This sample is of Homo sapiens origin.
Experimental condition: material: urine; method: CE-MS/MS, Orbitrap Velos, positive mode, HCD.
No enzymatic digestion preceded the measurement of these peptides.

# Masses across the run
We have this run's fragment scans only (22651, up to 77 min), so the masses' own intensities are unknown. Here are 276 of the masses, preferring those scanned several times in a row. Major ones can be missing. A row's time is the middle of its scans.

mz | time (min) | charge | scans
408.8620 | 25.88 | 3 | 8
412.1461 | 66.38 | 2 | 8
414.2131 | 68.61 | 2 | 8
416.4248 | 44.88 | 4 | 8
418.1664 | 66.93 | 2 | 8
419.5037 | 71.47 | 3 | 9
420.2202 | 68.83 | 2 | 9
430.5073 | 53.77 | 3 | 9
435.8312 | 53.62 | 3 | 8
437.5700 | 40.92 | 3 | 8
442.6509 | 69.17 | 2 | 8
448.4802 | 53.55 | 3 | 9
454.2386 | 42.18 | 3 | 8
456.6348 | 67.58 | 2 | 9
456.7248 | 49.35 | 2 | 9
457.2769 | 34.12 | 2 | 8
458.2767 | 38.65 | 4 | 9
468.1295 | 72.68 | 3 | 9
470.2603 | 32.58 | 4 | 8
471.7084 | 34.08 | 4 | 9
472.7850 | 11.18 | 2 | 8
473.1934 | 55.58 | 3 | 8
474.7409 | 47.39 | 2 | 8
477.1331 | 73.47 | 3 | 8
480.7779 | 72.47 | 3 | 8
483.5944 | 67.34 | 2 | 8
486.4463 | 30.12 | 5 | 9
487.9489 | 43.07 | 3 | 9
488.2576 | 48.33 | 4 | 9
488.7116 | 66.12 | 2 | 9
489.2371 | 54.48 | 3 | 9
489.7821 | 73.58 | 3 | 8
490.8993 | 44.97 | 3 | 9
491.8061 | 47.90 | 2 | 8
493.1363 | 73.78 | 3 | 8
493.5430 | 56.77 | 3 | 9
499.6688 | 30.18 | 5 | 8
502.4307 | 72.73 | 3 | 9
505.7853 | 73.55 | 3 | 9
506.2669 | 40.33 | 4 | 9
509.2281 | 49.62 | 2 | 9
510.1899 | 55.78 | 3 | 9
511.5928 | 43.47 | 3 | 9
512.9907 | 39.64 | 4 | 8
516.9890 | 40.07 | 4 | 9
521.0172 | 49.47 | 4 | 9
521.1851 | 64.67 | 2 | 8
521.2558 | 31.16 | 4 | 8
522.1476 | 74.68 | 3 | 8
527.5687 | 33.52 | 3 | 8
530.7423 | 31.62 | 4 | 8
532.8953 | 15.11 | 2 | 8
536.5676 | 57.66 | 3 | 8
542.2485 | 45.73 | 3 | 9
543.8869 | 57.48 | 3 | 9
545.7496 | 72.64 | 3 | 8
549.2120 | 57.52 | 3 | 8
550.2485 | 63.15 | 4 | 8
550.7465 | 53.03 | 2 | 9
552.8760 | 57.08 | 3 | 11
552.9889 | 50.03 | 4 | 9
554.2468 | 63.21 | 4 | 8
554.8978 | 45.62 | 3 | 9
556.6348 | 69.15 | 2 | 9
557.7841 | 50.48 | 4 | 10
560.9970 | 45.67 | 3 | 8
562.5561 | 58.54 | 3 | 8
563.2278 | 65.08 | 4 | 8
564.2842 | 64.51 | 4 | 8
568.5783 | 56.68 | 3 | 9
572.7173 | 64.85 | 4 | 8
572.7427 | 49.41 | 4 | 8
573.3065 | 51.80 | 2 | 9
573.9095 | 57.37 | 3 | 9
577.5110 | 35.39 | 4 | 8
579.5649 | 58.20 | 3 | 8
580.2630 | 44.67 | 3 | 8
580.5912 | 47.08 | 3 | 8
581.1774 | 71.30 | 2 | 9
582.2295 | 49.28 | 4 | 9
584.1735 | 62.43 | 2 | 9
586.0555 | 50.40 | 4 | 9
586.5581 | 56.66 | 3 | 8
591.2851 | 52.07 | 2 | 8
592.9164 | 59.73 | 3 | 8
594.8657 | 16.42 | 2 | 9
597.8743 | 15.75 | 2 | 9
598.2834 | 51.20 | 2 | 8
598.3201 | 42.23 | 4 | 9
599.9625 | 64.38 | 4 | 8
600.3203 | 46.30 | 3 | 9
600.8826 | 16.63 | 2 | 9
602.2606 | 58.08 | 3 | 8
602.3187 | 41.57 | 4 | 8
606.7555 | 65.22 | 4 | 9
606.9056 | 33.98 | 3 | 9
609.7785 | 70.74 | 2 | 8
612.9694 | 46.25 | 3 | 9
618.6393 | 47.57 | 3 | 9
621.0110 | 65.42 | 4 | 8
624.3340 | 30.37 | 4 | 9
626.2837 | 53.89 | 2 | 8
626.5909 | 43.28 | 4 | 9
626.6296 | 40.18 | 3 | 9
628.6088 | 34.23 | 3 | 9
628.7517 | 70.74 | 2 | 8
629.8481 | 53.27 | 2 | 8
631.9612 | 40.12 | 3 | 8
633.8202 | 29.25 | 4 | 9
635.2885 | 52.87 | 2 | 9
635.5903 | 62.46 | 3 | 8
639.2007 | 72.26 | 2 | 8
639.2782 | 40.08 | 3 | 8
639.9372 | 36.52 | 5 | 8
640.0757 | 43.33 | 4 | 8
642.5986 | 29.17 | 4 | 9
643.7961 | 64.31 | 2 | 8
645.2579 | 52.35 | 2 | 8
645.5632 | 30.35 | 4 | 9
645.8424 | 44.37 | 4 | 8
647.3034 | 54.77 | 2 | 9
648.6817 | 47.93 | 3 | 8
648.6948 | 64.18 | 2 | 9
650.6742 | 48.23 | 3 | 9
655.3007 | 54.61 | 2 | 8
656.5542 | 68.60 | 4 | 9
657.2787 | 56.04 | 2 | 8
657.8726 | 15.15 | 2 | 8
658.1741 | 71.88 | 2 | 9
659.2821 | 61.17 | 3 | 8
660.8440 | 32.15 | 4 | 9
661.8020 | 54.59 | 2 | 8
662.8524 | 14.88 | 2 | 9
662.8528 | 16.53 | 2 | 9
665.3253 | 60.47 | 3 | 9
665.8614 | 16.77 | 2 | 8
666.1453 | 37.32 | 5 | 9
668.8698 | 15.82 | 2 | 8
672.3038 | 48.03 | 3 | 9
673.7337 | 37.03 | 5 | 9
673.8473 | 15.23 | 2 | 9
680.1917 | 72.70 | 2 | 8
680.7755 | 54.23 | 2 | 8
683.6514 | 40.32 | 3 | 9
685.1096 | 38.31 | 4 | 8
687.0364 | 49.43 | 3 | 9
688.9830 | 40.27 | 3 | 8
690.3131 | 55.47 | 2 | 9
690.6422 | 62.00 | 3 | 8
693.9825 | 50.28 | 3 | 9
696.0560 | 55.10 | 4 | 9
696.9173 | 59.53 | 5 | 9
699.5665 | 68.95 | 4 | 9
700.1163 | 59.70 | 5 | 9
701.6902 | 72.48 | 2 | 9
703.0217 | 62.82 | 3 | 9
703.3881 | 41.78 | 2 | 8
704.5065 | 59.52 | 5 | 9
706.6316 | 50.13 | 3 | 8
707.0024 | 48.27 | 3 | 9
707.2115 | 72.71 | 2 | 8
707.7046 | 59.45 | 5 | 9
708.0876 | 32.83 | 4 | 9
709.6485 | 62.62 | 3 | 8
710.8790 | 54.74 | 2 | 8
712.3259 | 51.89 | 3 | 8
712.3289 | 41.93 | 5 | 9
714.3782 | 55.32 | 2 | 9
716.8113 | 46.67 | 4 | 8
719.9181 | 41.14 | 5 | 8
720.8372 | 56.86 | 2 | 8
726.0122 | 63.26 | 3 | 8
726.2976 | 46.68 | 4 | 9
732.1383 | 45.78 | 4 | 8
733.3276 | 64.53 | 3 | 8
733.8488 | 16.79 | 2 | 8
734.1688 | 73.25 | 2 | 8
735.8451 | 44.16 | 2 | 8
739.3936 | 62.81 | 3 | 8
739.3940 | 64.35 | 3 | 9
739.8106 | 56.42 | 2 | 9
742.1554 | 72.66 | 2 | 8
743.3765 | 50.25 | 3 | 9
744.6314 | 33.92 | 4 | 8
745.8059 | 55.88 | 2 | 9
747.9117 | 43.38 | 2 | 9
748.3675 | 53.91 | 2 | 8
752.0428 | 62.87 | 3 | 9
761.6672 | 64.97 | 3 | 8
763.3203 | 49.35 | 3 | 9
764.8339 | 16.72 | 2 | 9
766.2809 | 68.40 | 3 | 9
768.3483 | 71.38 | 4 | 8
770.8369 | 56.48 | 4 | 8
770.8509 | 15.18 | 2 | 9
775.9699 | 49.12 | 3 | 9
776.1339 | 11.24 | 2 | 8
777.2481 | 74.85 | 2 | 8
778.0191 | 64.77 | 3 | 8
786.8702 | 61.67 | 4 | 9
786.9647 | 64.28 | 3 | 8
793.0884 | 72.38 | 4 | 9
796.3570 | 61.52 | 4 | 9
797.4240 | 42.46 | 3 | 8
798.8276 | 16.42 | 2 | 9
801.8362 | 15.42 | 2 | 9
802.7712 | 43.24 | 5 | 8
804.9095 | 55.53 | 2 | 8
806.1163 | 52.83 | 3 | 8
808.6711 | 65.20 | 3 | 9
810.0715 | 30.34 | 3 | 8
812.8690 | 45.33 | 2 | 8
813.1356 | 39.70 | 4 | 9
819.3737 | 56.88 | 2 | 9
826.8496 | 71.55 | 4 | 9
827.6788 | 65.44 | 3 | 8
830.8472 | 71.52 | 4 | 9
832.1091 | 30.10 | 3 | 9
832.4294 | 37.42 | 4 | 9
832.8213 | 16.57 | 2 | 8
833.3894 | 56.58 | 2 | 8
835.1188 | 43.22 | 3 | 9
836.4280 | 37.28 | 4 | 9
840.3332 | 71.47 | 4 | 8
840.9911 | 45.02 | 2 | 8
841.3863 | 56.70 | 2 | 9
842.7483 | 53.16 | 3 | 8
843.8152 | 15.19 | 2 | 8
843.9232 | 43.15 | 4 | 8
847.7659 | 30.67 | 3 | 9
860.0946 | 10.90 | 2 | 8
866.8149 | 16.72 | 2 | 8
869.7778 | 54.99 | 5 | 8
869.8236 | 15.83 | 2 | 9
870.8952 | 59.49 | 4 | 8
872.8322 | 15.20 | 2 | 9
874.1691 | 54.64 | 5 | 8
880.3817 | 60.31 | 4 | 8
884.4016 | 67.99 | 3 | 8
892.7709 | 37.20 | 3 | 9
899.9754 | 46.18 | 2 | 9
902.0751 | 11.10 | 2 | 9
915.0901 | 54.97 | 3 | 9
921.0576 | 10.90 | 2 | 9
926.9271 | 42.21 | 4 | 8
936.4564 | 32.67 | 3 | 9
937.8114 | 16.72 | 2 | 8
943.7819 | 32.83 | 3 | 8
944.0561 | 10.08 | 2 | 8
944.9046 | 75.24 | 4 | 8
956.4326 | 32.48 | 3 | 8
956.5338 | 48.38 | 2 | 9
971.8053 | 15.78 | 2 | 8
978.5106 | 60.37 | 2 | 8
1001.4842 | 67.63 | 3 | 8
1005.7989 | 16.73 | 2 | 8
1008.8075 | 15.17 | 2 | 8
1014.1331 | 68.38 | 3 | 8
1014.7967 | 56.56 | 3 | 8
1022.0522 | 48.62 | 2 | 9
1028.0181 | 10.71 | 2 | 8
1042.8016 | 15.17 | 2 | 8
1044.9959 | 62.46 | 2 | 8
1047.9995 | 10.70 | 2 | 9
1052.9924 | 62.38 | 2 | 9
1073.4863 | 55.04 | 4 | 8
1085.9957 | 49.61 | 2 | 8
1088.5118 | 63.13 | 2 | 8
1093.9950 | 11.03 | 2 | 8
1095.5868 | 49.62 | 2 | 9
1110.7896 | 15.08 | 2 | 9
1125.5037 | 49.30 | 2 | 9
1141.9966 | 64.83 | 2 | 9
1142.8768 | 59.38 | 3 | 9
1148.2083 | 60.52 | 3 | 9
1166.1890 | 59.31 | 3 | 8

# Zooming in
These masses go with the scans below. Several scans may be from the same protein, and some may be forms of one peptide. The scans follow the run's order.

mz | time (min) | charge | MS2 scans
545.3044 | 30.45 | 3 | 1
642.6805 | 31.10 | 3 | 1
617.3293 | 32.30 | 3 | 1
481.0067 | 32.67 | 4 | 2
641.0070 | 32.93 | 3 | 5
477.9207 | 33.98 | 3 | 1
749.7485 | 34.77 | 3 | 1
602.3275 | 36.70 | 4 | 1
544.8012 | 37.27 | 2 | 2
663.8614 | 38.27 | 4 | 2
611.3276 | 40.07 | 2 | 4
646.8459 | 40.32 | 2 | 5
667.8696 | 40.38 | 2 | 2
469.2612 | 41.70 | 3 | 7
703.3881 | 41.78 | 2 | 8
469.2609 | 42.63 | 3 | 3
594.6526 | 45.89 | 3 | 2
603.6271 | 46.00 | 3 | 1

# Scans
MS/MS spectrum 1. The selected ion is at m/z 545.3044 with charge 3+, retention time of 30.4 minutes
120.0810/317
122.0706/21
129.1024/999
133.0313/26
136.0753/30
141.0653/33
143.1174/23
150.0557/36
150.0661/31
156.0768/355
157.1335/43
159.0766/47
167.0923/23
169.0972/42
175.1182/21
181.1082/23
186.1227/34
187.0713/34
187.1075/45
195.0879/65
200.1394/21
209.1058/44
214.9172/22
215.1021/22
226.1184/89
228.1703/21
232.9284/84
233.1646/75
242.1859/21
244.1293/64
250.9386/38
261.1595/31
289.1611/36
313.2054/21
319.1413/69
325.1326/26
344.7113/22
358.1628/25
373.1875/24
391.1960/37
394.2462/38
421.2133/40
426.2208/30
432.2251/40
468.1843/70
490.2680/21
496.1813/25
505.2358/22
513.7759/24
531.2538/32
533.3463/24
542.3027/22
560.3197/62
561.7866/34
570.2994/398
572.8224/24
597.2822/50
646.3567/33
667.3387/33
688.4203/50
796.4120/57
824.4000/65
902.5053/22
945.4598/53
Peptide candidates:
* VDKFLEDVKKLYH [99%]
Protein: Alpha-1-antitrypsin (SERPINA1, P01009)
Assigned peaks: 120.0810 F immonium | 136.0753 Y immonium | 156.0768 y1 | 187.1075 a2 | 215.1021 b2 | 319.1413 y2 | 344.7113 y5(2+) | 358.1628 int LED | 391.1960 int DKF | 394.2462 y6(2+) | 432.2251 y3 | 490.2680 b4 | 533.3463 int KKLY | 560.3197 y4 | 572.8224 y9(2+) | 646.3567 y10(2+) | 688.4203 y5 | 902.5053 y7

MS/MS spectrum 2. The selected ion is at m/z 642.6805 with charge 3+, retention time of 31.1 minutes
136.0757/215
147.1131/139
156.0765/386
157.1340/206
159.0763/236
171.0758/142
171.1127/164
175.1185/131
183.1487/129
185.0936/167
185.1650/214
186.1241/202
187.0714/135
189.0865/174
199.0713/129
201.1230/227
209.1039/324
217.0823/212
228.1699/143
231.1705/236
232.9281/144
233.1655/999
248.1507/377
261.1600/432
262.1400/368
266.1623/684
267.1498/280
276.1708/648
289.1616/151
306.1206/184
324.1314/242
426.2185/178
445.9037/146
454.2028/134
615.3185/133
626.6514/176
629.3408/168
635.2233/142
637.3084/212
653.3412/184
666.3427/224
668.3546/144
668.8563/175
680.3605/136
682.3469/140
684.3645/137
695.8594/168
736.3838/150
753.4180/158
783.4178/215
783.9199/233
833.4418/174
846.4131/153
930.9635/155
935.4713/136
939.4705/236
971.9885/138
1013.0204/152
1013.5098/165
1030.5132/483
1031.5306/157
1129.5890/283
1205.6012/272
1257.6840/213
Peptide candidates:
* IFFKGKWERPFEVKD [90%]
Protein: Alpha-1-antitrypsin (SERPINA1, P01009)
Assigned peaks: 233.1655 a2 | 261.1600 b2 | 262.1400 y2 | 695.8594 y11(2+) | 783.4178 b12(2+) | 783.9199 b12(2+) 13C | 833.4418 y13(2+) | 1205.6012 y9

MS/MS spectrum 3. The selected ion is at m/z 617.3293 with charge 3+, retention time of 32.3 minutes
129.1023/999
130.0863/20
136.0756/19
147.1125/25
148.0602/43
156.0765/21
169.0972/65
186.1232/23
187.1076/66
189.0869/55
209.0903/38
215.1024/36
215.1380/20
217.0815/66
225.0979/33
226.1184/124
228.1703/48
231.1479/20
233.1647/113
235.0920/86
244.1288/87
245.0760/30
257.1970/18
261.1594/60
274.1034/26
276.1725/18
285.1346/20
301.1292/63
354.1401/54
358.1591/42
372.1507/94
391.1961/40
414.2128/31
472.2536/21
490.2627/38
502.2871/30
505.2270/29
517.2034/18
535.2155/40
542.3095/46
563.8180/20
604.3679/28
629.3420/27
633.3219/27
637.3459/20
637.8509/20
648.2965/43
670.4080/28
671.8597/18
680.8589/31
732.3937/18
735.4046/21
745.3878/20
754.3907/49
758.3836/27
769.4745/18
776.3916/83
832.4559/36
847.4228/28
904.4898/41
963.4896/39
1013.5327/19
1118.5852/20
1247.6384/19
Relative to scan 1, the neutral mass is about 216.07 Da heavier. Shared peaks include scan 1's b2 and b4. Moved by the same mass: scan 1's y1 to 372.1507 (y3 here), y2 to 535.2155 (y4 here), y3 to 648.2965 (y5 here), y4 to 776.3916 (y6 here), y5 to 904.4898 (y7 here).
Peptide candidates:
* VDKFLEDVKKLYHSE [99%]
Protein: Alpha-1-antitrypsin (SERPINA1, P01009)
Assigned peaks: 136.0756 Y immonium | 148.0602 y1 | 187.1076 a2 | 215.1024 b2 | 217.0815 y2-H2O | 235.0920 y2 | 354.1401 y3-H2O | 358.1591 int LED | 372.1507 y3 | 391.1961 int DKF | 414.2128 int LYH | 472.2536 b4-H2O | 490.2627 b4 | 502.2871 y8(2+) | 505.2270 int FLED | 517.2034 y4-H2O | 535.2155 y4 | 542.3095 int KLYH | 648.2965 y5 | 671.8597 y11-H2O(2+) | 680.8589 y11(2+) | 732.3937 b6 | 745.3878 y12-H2O(2+) | 754.3907 y12(2+) | 758.3836 y6-H2O | 776.3916 y6 | 847.4228 b7 | 904.4898 y7 | 1118.5852 y9 | 1247.6384 y10

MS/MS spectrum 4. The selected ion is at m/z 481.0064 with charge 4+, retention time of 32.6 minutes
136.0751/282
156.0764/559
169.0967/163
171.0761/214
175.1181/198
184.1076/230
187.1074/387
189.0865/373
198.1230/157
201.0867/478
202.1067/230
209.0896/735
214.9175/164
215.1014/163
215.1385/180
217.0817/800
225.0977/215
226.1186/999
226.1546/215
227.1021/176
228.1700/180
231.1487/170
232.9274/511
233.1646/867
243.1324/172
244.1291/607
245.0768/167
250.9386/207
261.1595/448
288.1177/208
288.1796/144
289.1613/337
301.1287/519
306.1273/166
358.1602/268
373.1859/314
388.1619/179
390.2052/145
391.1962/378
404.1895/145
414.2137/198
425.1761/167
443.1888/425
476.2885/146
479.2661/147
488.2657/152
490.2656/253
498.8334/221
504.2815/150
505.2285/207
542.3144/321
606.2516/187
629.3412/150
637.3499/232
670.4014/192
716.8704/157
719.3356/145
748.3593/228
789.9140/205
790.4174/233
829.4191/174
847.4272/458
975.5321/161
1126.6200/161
Compared with scan 3, the neutral mass is about 71.03 Da heavier. Shared peaks include scan 3's b2, b4 and b7. Moved by the same mass: that scan's y2 to 306.1273 (y3 here), y3 to 443.1888 (y4 here), y4 to 606.2516 (y5 here), y5 to 719.3356 (y6 here), y7 to 975.5321 (y8 here).
Peptide candidates:
* VDKFLEDVKKLYHSEA [99%]
Protein: Alpha-1-antitrypsin (SERPINA1, P01009)
Assigned peaks: 136.0751 Y immonium | 187.1074 a2 | 201.0867 y2-H2O | 215.1014 b2 | 288.1177 y3-H2O | 306.1273 y3 | 358.1602 int LED | 388.1619 int YHS | 390.2052 int FLE | 391.1962 int DKF | 414.2137 int LYH | 425.1761 y4-H2O | 443.1888 y4 | 479.2661 y8-H2O(2+) | 488.2657 y8(2+) | 490.2656 b4 | 504.2815 int DKFL | 505.2285 int FLED | 606.2516 y5 | 719.3356 y6 | 789.9140 y13(2+) | 790.4174 y13(2+) 13C | 829.4191 b7-H2O | 847.4272 b7 | 975.5321 y8

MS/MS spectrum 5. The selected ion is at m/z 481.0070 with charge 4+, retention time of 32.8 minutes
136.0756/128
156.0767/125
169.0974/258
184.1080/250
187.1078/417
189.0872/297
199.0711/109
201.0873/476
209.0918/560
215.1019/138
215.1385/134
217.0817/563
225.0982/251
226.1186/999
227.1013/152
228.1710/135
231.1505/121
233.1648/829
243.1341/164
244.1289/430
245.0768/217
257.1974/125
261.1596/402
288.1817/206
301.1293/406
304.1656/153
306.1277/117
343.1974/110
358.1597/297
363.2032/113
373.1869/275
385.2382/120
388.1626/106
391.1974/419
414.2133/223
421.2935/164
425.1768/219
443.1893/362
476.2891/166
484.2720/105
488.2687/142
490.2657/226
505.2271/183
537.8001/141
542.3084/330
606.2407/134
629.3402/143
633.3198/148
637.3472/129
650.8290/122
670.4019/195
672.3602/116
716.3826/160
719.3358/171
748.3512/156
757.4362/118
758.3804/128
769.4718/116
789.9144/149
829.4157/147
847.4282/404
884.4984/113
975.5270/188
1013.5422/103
The same precursor as scan 4 and at about the same time. Recurring here: scan 4's b7, y3, y4, y5, y6, y8, y8(2+) and y13(2+).
Peptide candidates:
* VDKFLEDVKKLYHSEA [99%]
Protein: Alpha-1-antitrypsin (SERPINA1, P01009)
Assigned peaks: 136.0756 Y immonium | 187.1078 a2 | 201.0873 y2-H2O | 215.1019 b2 | 306.1277 y3 | 343.1974 b3 | 358.1597 int LED | 388.1626 int YHS | 391.1974 int DKF | 414.2133 int LYH | 425.1768 y4-H2O | 443.1893 y4 | 488.2687 y8(2+) | 490.2657 b4 | 505.2271 int FLED | 537.8001 b9(2+) | 542.3084 int KLYH | 606.2407 y5 | 650.8290 y11-H2O(2+) | 716.3826 y12(2+) | 719.3358 y6 | 789.9144 y13(2+) | 829.4157 b7-H2O | 847.4282 b7 | 975.5270 y8

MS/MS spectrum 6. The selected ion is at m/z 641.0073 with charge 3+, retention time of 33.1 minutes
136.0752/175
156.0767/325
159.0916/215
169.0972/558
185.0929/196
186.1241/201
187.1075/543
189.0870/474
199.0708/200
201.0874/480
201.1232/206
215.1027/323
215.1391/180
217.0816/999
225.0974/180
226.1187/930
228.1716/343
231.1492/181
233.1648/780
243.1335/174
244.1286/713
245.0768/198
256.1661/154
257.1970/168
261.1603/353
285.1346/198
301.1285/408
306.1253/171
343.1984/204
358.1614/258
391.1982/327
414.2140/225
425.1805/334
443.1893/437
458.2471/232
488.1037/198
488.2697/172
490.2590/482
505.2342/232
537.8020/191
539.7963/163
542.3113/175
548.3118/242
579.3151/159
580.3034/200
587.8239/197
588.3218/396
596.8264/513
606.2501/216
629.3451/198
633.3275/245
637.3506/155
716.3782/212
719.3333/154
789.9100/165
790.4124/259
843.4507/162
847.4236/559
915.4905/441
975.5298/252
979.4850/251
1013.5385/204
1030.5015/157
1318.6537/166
Same neutral mass as scan 5, in a different charge state and at about the same time. The peaks in common include scan 5's y3, y4, y5, y6, y8, y8(2+), y12(2+) and y13(2+).
Peptide candidates:
* VDKFLEDVKKLYHSEA [99%]
Protein: Alpha-1-antitrypsin (SERPINA1, P01009)
Assigned peaks: 136.0752 Y immonium | 187.1075 a2 | 201.0874 y2-H2O | 215.1027 b2 | 306.1253 y3 | 343.1984 b3 | 358.1614 int LED | 391.1982 int DKF | 414.2140 int LYH | 425.1805 y4-H2O | 443.1893 y4 | 488.2697 y8(2+) | 490.2590 b4 | 537.8020 b9(2+) | 542.3113 int KLYH | 606.2501 y5 | 716.3782 y12(2+) | 719.3333 y6 | 789.9100 y13(2+) | 790.4124 y13(2+) 13C | 843.4507 b14-NH3(2+) | 847.4236 b7 | 975.5298 y8 | 1318.6537 y11

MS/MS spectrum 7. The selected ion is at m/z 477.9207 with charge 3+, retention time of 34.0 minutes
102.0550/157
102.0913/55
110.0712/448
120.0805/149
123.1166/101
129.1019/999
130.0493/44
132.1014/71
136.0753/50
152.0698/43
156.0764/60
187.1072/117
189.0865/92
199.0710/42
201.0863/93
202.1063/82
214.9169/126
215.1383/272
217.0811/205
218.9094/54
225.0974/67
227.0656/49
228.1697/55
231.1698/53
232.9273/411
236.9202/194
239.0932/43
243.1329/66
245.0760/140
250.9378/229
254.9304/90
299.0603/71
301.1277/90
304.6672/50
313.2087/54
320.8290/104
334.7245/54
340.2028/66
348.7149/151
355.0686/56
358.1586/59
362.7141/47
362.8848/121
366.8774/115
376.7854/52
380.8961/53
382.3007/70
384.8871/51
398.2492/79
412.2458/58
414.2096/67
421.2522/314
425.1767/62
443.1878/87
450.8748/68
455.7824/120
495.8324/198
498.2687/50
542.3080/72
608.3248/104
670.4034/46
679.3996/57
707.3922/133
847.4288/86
Peptide candidates:
* LEDVKKLYHSEA [90%]
Protein: Alpha-1-antitrypsin (SERPINA1, P01009)
Assigned peaks: 102.0550 E immonium | 110.0712 H immonium | 136.0753 Y immonium | 201.0863 y2-H2O | 215.1383 a2 | 243.1329 b2 | 358.1586 b3 | 425.1767 y4-H2O | 443.1878 y4 | 847.4288 y7

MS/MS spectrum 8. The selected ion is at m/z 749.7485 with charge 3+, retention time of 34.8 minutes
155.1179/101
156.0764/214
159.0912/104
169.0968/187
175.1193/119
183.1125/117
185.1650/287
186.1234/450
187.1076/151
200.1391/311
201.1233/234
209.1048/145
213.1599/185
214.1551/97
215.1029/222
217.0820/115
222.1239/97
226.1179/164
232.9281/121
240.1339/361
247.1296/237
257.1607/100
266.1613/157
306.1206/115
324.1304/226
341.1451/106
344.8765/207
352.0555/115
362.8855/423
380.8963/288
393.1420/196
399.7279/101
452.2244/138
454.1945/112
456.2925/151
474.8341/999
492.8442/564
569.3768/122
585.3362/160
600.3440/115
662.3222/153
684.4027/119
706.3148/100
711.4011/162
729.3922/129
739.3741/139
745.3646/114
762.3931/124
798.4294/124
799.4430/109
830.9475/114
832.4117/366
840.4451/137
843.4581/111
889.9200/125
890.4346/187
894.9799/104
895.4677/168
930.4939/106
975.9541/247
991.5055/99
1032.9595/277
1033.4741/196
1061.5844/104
Peptide candidates:
* AKKQINDYVEKGTQGKIVDL [90%]
Protein: Alpha-1-antitrypsin (SERPINA1, P01009)
Assigned peaks: 183.1125 b2-NH3 | 200.1391 b2 | 247.1296 y2 | 399.7279 b7(2+) | 456.2925 b4 | 569.3768 b5 | 585.3362 y11-H2O(2+) | 729.3922 b13-H2O(2+) | 830.9475 b15(2+) | 894.9799 b16(2+)

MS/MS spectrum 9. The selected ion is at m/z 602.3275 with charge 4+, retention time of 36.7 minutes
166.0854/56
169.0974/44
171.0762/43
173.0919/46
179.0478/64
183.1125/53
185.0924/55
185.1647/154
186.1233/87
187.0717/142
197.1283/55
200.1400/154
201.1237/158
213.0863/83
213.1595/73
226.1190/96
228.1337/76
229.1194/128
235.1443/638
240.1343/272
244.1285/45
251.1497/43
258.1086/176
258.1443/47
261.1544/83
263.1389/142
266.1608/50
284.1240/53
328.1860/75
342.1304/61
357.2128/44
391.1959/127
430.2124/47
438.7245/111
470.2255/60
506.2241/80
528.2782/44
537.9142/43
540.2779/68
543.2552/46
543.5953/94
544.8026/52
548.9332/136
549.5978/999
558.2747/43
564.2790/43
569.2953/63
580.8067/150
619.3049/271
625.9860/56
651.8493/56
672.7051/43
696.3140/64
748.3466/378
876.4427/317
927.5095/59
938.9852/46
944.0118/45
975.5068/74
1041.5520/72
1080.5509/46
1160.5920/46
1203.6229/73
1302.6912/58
Peptide candidates:
* YVEKGTQGKIVDLVKELDRDT [99%]
Protein: Alpha-1-antitrypsin (SERPINA1, P01009)
Assigned peaks: 235.1443 a2 | 263.1389 b2 | 328.1860 int IVD | 357.2128 int VEK | 391.1959 y3 | 430.2124 y7-NH3(2+) | 438.7245 y7(2+) | 506.2241 y4 | 544.8026 y9(2+) | 619.3049 y5 | 651.8493 y11(2+) | 672.7051 b18(3+) | 748.3466 y6 | 876.4427 y7 | 944.0118 y17(2+) | 975.5068 y8 | 1203.6229 y10 | 1302.6912 y11

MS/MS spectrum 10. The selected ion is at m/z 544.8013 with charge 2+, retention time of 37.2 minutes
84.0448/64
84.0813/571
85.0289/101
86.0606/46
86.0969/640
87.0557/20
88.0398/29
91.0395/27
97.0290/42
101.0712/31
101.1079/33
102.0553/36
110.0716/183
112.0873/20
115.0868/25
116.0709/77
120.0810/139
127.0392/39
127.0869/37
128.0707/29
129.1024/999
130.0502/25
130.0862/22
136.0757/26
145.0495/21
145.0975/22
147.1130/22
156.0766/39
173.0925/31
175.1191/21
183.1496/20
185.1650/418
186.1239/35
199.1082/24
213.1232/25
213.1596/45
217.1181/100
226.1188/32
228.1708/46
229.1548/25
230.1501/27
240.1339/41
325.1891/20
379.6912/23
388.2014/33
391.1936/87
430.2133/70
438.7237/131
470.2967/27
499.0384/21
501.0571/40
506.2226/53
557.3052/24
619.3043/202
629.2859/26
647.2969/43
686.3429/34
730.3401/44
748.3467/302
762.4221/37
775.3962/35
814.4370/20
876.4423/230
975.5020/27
Compared with scan 9, this peptide measures about 1317.69 Da lighter. The peaks in common include that scan's y3, y4, y5, y6, y7, y7(2+) and y8.
Peptide candidates:
* LVKELDRDT [98%]
Protein: Alpha-1-antitrypsin (SERPINA1, P01009)
Assigned peaks: 84.0448 E-H2O immonium | 84.0813 K-NH3 immonium | 86.0969 L/I immonium | 88.0398 D immonium | 101.1079 K immonium | 102.0553 y1-H2O | 112.0873 R-NH3 immonium | 185.1650 a2 | 213.1596 b2 | 391.1936 y3 | 430.2133 y7-NH3(2+) | 438.7237 y7(2+) | 470.2967 b4 | 506.2226 y4 | 619.3043 y5 | 730.3401 y6-H2O | 748.3467 y6 | 876.4423 y7 | 975.5020 y8

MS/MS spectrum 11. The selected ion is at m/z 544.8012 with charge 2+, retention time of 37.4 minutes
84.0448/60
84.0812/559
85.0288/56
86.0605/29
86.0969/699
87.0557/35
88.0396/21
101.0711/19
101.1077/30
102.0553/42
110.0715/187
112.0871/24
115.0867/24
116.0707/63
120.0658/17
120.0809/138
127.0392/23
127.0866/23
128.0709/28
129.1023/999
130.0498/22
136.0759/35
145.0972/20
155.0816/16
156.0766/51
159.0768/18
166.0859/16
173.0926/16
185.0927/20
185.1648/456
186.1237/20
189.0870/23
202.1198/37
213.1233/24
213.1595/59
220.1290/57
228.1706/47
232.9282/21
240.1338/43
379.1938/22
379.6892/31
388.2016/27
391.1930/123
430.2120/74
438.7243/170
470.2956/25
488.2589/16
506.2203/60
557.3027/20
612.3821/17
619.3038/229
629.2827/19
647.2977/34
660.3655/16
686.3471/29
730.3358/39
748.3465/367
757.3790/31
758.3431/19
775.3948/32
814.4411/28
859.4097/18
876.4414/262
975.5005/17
The same precursor as scan 10 and at about the same time. The peaks in common include scan 10's b4, y3, y4, y5, y6, y7, y7(2+) and y8.
Peptide candidates:
* LVKELDRDT [99%]
Protein: Alpha-1-antitrypsin (SERPINA1, P01009)
Assigned peaks: 84.0448 E-H2O immonium | 84.0812 K-NH3 immonium | 86.0969 L/I immonium | 88.0396 D immonium | 101.1077 K immonium | 102.0553 y1-H2O | 112.0871 R-NH3 immonium | 120.0658 y1 | 185.1648 a2 | 213.1595 b2 | 228.1706 int VK | 391.1930 y3 | 430.2120 y7-NH3(2+) | 438.7243 y7(2+) | 470.2956 b4 | 488.2589 y8(2+) | 506.2203 y4 | 619.3038 y5 | 730.3358 y6-H2O | 748.3465 y6 | 859.4097 y7-NH3 | 876.4414 y7 | 975.5005 y8

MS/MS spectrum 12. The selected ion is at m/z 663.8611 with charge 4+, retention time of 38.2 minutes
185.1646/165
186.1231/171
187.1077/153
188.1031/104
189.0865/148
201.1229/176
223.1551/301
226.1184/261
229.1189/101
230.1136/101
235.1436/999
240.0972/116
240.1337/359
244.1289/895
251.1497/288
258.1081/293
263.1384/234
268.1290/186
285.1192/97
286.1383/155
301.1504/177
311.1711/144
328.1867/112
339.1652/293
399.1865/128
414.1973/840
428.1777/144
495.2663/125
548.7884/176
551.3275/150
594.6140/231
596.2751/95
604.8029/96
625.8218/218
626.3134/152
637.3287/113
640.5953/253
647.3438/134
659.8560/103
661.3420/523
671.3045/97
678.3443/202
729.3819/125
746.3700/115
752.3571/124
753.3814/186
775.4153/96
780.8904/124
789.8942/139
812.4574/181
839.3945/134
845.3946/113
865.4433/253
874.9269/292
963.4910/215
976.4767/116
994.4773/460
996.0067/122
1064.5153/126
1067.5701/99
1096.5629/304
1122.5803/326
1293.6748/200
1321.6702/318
Relative to scan 9, this peptide measures about 246.13 Da heavier. Shared peaks include scan 9's b2. Moved by the same mass: scan 9's y3 to 637.3287 (y5 here), y4 to 752.3571 (y6 here), y5 to 865.4433 (y7 here), y6 to 994.4773 (y8 here), y7 to 1122.5803 (y9 here).
Peptide candidates:
* YVEKGTQGKIVDLVKELDRDTVF [90%]
Protein: Alpha-1-antitrypsin (SERPINA1, P01009)
Assigned peaks: 235.1436 a2 | 263.1384 b2 | 328.1867 int IVD | 637.3287 y5 | 659.8560 b12(2+) | 678.3443 b6 | 752.3571 y6 | 865.4433 y7 | 976.4767 y8-H2O | 994.4773 y8 | 1122.5803 y9

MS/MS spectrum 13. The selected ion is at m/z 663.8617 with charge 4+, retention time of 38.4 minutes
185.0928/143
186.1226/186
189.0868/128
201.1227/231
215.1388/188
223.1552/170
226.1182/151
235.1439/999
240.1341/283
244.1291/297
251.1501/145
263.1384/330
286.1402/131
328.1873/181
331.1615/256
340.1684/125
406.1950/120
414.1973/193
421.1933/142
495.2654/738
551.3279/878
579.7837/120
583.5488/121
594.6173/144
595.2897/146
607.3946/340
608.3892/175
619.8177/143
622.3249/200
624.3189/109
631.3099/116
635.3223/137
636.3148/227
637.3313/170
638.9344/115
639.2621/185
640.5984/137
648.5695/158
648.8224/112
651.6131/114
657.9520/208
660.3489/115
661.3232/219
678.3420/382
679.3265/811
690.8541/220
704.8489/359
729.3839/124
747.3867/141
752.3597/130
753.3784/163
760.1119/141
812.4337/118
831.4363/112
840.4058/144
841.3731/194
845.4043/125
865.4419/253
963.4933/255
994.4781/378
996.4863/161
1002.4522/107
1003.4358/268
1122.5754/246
Same precursor as scan 12 and at about the same time. Recurring here: scan 12's b2, b6, y5, y6, y7, y8 and y9.
Peptide candidates:
* YVEKGTQGKIVDLVKELDRDTVF [90%]
Protein: Alpha-1-antitrypsin (SERPINA1, P01009)
Assigned peaks: 235.1439 a2 | 263.1384 b2 | 328.1873 int IVD | 331.1615 b6-NH3(2+) | 637.3313 y5 | 661.3232 b6-NH3 | 678.3420 b6 | 752.3597 y6 | 845.4043 b8-H2O | 865.4419 y7 | 994.4781 y8 | 1122.5754 y9

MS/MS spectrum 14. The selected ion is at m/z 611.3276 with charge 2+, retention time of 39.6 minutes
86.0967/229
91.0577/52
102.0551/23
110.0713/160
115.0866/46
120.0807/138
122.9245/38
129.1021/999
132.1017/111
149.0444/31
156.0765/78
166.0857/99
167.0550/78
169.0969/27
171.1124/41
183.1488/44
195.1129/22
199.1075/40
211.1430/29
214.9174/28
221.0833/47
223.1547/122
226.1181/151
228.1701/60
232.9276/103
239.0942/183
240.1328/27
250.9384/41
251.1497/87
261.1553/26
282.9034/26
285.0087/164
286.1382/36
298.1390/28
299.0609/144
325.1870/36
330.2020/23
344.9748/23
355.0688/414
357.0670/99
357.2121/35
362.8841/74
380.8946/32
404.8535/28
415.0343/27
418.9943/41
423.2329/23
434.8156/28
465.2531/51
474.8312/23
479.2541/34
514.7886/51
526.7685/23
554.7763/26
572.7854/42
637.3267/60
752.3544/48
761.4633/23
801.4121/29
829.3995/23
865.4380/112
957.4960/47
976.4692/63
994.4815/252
Compared with scan 12, this peptide measures about 1430.77 Da lighter. Recurring here: scan 12's y5, y6, y7 and y8.
Peptide candidates:
* VKELDRDTVF [98%]
Protein: Alpha-1-antitrypsin (SERPINA1, P01009)
Assigned peaks: 86.0967 L/I immonium | 102.0551 E immonium | 120.0807 F immonium | 166.0857 y1 | 211.1430 b2-NH3 | 228.1701 b2 | 357.2121 b3 | 479.2541 b8(2+) | 637.3267 y5 | 752.3544 y6 | 865.4380 y7 | 957.4960 b8 | 976.4692 y8-H2O | 994.4815 y8

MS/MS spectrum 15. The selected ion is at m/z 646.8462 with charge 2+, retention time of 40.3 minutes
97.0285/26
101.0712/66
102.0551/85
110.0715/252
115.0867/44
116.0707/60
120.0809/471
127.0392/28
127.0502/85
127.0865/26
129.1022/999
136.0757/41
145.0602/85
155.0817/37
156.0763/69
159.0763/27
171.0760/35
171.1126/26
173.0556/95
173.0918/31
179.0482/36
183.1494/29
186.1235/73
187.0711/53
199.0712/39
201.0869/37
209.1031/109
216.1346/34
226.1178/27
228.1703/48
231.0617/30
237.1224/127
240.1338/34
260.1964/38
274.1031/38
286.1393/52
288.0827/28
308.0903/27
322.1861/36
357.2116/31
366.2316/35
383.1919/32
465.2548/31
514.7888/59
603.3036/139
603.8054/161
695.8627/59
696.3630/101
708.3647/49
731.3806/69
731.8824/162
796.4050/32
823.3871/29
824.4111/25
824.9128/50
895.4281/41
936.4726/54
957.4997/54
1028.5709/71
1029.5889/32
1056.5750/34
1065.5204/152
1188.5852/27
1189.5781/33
Compared with scan 14, this peptide measures about 71.04 Da heavier. Shared peaks include that scan's b2, b3 and b8. Moved by the same mass: that scan's y1 to 237.1224 (y2 here), y5 to 708.3647 (y6 here), y6 to 823.3871 (y7 here), y7 to 936.4726 (y8 here), y8 to 1065.5204 (y9 here).
Peptide candidates:
* VKELDRDTVFA [95%]
Protein: Alpha-1-antitrypsin (SERPINA1, P01009)
Assigned peaks: 102.0551 E immonium | 120.0809 F immonium | 228.1703 b2 | 237.1224 y2 | 357.2116 b3 | 708.3647 y6 | 823.3871 y7 | 936.4726 y8 | 957.4997 b8 | 1028.5709 a9 | 1056.5750 b9 | 1065.5204 y9

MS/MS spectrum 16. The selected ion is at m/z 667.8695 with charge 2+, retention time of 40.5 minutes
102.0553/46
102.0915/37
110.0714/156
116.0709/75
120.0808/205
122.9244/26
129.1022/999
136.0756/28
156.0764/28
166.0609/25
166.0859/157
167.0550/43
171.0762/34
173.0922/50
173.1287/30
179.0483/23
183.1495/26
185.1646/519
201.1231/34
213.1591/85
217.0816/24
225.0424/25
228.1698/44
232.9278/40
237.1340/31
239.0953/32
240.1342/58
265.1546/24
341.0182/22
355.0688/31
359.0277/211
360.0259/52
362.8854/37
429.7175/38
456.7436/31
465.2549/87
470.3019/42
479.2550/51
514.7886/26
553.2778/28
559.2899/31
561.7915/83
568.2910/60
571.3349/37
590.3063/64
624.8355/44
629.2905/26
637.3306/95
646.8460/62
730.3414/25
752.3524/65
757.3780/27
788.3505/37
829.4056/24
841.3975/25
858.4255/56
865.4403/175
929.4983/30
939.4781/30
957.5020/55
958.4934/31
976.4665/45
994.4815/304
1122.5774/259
Compared with scan 14, this peptide measures about 113.08 Da heavier. Shared peaks include scan 14's y1, y5, y6, y7 and y8.
Peptide candidates:
* LVKELDRDTVF [99%]
Protein: Alpha-1-antitrypsin (SERPINA1, P01009)
Assigned peaks: 102.0553 E immonium | 120.0808 F immonium | 166.0859 y1 | 185.1646 a2 | 213.1591 b2 | 265.1546 y2 | 553.2778 y9-NH3(2+) | 561.7915 y9(2+) | 637.3306 y5 | 752.3524 y6 | 865.4403 y7 | 976.4665 y8-H2O | 994.4815 y8 | 1122.5774 y9

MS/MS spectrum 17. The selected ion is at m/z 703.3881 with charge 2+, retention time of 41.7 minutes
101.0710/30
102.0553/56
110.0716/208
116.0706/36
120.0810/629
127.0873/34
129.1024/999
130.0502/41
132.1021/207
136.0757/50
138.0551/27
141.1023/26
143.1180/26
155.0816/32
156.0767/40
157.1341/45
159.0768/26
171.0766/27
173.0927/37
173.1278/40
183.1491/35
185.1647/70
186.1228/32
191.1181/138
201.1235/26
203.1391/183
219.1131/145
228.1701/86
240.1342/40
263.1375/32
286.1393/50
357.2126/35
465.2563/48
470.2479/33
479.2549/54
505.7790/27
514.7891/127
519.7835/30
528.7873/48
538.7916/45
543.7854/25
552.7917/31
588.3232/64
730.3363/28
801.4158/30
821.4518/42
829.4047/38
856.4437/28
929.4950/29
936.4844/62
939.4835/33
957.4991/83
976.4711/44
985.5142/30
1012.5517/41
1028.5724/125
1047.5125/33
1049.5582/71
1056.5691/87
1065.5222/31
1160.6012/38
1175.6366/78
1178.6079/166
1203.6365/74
Relative to scan 15, the neutral mass is about 113.08 Da heavier. The peaks in common include scan 15's b2, b3, b8 and b9. Shifted by that mass: scan 15's y6 to 821.4518 (y7 here), y7 to 936.4844 (y8 here), y8 to 1049.5582 (y9 here), y9 to 1178.6079 (y10 here).
Peptide candidates:
* VKELDRDTVFAL [99%]
Protein: Alpha-1-antitrypsin (SERPINA1, P01009)
Assigned peaks: 102.0553 E immonium | 120.0810 F immonium | 132.1021 y1 | 203.1391 y2 | 228.1701 b2 | 357.2126 b3 | 470.2479 b8-H2O(2+) | 479.2549 b8(2+) | 519.7835 b9-H2O(2+) | 528.7873 b9(2+) | 821.4518 y7 | 856.4437 b7 | 936.4844 y8 | 939.4835 b8-H2O | 957.4991 b8 | 1028.5724 a9 | 1049.5582 y9 | 1056.5691 b9 | 1160.6012 y10-H2O | 1175.6366 a10 | 1178.6079 y10 | 1203.6365 b10

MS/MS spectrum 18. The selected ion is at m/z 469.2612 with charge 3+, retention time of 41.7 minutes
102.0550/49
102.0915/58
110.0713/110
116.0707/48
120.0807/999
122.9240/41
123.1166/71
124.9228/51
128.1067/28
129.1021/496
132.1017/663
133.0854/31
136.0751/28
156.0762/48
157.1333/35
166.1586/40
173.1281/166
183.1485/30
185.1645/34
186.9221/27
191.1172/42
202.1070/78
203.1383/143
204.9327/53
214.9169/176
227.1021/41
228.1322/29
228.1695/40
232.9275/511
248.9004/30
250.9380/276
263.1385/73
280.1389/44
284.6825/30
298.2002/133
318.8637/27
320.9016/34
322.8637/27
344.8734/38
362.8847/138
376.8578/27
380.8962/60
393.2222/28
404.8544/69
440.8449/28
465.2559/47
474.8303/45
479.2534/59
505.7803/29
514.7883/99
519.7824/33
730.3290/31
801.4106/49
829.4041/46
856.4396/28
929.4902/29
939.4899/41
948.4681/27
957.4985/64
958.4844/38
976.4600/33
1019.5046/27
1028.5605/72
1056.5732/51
The same neutral mass as scan 17, in a different charge state and at about the same time. Shared peaks include that scan's b2, b7, b8, b8(2+), b9, y1 and y2.
Peptide candidates:
* VKELDRDTVFAL [99%]
Protein: Alpha-1-antitrypsin (SERPINA1, P01009)
Assigned peaks: 102.0550 E immonium | 120.0807 F immonium | 132.1017 y1 | 203.1383 y2 | 228.1695 b2 | 479.2534 b8(2+) | 519.7824 b9-H2O(2+) | 856.4396 b7 | 939.4899 b8-H2O | 957.4985 b8 | 1056.5732 b9

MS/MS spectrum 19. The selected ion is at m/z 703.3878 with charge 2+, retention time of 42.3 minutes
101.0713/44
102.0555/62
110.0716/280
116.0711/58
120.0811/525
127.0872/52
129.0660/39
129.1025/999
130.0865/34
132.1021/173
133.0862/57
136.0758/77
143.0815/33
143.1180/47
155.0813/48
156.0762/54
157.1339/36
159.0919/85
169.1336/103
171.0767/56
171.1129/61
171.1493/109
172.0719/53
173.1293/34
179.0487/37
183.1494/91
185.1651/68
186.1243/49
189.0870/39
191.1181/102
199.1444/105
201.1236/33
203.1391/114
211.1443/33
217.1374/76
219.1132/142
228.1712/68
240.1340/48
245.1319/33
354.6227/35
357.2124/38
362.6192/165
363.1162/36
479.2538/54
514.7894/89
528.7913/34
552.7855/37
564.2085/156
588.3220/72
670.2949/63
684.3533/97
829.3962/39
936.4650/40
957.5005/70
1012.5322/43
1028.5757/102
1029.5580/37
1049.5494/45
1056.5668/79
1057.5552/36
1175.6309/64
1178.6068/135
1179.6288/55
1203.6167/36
The same precursor as scan 17. The peaks in common include scan 17's b3, b8, b8(2+), b9, b9(2+), y1, y2 and y10.
Peptide candidates:
* VKELDRDTVFAL [98%]
Protein: Alpha-1-antitrypsin (SERPINA1, P01009)
Assigned peaks: 102.0555 E immonium | 120.0811 F immonium | 132.1021 y1 | 203.1391 y2 | 211.1443 b2-NH3 | 228.1712 b2 | 357.2124 b3 | 479.2538 b8(2+) | 528.7913 b9(2+) | 957.5005 b8 | 1028.5757 a9 | 1056.5668 b9 | 1178.6068 y10

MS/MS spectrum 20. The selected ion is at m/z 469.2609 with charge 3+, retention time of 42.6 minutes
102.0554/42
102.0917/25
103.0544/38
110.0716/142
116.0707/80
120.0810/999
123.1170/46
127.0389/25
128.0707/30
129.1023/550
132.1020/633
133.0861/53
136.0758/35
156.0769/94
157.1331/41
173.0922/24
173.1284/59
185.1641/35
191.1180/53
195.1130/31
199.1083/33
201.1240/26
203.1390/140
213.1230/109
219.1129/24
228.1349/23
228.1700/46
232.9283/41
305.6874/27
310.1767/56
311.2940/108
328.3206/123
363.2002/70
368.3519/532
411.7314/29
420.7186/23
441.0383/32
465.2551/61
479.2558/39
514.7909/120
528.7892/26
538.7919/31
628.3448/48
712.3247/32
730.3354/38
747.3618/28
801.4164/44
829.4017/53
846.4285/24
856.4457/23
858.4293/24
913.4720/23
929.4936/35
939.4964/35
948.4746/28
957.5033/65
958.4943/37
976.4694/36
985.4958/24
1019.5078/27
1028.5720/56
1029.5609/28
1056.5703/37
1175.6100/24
Same neutral mass as scan 19, in a different charge state and at about the same time. Recurring here: that scan's b2, b8, b8(2+), b9, b9(2+), y1 and y2.
Peptide candidates:
* VKELDRDTVFAL [99%]
Protein: Alpha-1-antitrypsin (SERPINA1, P01009)
Assigned peaks: 102.0554 E immonium | 120.0810 F immonium | 132.1020 y1 | 203.1390 y2 | 228.1700 b2 | 479.2558 b8(2+) | 528.7892 b9(2+) | 856.4457 b7 | 939.4964 b8-H2O | 957.5033 b8 | 1028.5720 a9 | 1056.5703 b9

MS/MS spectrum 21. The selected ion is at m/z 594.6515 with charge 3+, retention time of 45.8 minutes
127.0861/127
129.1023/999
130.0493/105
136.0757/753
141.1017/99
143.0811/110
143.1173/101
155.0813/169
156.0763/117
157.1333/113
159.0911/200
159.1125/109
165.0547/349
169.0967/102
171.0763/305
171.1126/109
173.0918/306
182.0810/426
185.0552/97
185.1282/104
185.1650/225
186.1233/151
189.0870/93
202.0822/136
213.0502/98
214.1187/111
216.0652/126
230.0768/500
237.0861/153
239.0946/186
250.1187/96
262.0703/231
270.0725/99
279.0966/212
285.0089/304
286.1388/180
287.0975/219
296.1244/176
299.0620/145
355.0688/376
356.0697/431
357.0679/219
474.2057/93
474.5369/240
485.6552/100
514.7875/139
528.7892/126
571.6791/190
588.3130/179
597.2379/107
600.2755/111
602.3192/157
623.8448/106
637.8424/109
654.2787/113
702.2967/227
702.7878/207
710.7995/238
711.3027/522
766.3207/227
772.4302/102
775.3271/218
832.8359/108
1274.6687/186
Peptide candidates:
* VKELDRDTVFALVNY [90%]
Protein: Alpha-1-antitrypsin (SERPINA1, P01009)
Assigned peaks: 136.0757 Y immonium | 182.0810 y1 | 279.0966 y2-NH3 | 296.1244 y2 | 528.7892 b9(2+) | 602.3192 b10(2+) | 637.8424 b11(2+) | 1274.6687 b11

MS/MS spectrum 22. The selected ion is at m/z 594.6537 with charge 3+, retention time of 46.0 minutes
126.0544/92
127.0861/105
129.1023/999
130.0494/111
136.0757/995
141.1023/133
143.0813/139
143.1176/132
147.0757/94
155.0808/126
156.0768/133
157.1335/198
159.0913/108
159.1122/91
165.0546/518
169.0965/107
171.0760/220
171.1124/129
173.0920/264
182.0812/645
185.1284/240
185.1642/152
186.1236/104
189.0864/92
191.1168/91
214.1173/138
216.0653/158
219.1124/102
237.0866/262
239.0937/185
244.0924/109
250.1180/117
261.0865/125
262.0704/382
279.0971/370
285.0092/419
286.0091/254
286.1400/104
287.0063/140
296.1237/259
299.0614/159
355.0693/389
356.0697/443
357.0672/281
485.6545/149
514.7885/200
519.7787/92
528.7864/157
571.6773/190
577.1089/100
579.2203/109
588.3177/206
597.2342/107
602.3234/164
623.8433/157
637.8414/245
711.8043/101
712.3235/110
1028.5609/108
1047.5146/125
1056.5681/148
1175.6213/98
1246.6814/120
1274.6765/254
Same precursor as scan 21 and at about the same time. The peaks in common include that scan's b9(2+), b10(2+), b11, b11(2+), y1 and y2.
Peptide candidates:
* VKELDRDTVFALVNY [90%]
Protein: Alpha-1-antitrypsin (SERPINA1, P01009)
Assigned peaks: 136.0757 Y immonium | 182.0812 y1 | 279.0971 y2-NH3 | 296.1237 y2 | 519.7787 b9-H2O(2+) | 528.7864 b9(2+) | 602.3234 b10(2+) | 637.8414 b11(2+) | 1056.5681 b9 | 1246.6814 a11 | 1274.6765 b11

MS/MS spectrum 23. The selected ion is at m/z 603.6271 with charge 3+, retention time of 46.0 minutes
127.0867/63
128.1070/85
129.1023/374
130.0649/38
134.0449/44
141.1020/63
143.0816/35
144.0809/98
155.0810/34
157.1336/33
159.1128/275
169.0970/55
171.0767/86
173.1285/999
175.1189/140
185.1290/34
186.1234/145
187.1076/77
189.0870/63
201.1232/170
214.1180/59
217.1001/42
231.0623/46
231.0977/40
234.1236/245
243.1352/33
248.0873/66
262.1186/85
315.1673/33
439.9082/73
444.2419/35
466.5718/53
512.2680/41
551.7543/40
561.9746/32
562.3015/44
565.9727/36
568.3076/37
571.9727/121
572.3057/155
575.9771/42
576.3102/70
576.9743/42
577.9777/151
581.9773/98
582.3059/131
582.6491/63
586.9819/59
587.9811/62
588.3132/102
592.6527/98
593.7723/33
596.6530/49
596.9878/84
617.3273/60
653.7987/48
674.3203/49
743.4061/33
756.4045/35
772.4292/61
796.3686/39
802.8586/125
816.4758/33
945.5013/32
Peptide candidates:
* TVNFGDTEEAKKQIND [90%]
Protein: Alpha-1-antitrypsin (SERPINA1, P01009)
Assigned peaks: 134.0449 y1 | 173.1285 a2 | 201.1232 b2 | 231.0623 y2-NH3 | 248.0873 y2 | 315.1673 b3 | 617.3273 y5 | 674.3203 y12(2+) | 796.3686 y14-NH3(2+) | 945.5013 y8

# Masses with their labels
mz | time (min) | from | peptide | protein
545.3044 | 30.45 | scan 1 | VDKFLEDVKKLYH | SERPINA1
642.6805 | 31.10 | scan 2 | IFFKGKWERPFEVKD | SERPINA1
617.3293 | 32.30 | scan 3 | VDKFLEDVKKLYHSE | SERPINA1
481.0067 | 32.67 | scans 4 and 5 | VDKFLEDVKKLYHSEA | SERPINA1
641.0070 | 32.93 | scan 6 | VDKFLEDVKKLYHSEA | SERPINA1
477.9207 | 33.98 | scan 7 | LEDVKKLYHSEA | SERPINA1
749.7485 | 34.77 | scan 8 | AKKQINDYVEKGTQGKIVDL | SERPINA1
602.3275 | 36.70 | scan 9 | YVEKGTQGKIVDLVKELDRDT | SERPINA1
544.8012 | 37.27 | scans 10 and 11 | LVKELDRDT | SERPINA1
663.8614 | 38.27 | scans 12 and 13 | YVEKGTQGKIVDLVKELDRDTVF | SERPINA1
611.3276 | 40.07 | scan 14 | VKELDRDTVF | SERPINA1
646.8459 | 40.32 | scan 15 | VKELDRDTVFA | SERPINA1
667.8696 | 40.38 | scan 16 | LVKELDRDTVF | SERPINA1
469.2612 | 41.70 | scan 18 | VKELDRDTVFAL | SERPINA1
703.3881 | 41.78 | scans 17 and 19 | VKELDRDTVFAL | SERPINA1
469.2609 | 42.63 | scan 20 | VKELDRDTVFAL | SERPINA1
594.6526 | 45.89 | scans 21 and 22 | VKELDRDTVFALVNY | SERPINA1
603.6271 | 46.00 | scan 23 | TVNFGDTEEAKKQIND | SERPINA1

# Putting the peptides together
- Scans 1, 2, 3, 4, 5, 6, 7, 8, 9, 10, 11, 12, 13, 14, 15, 16, 17, 18, 19, 20, 21, 22 and 23: 15 peptides of Alpha-1-antitrypsin (SERPINA1, P01009). These scans cover residues 151-166 and 168-226 of its 418 residues.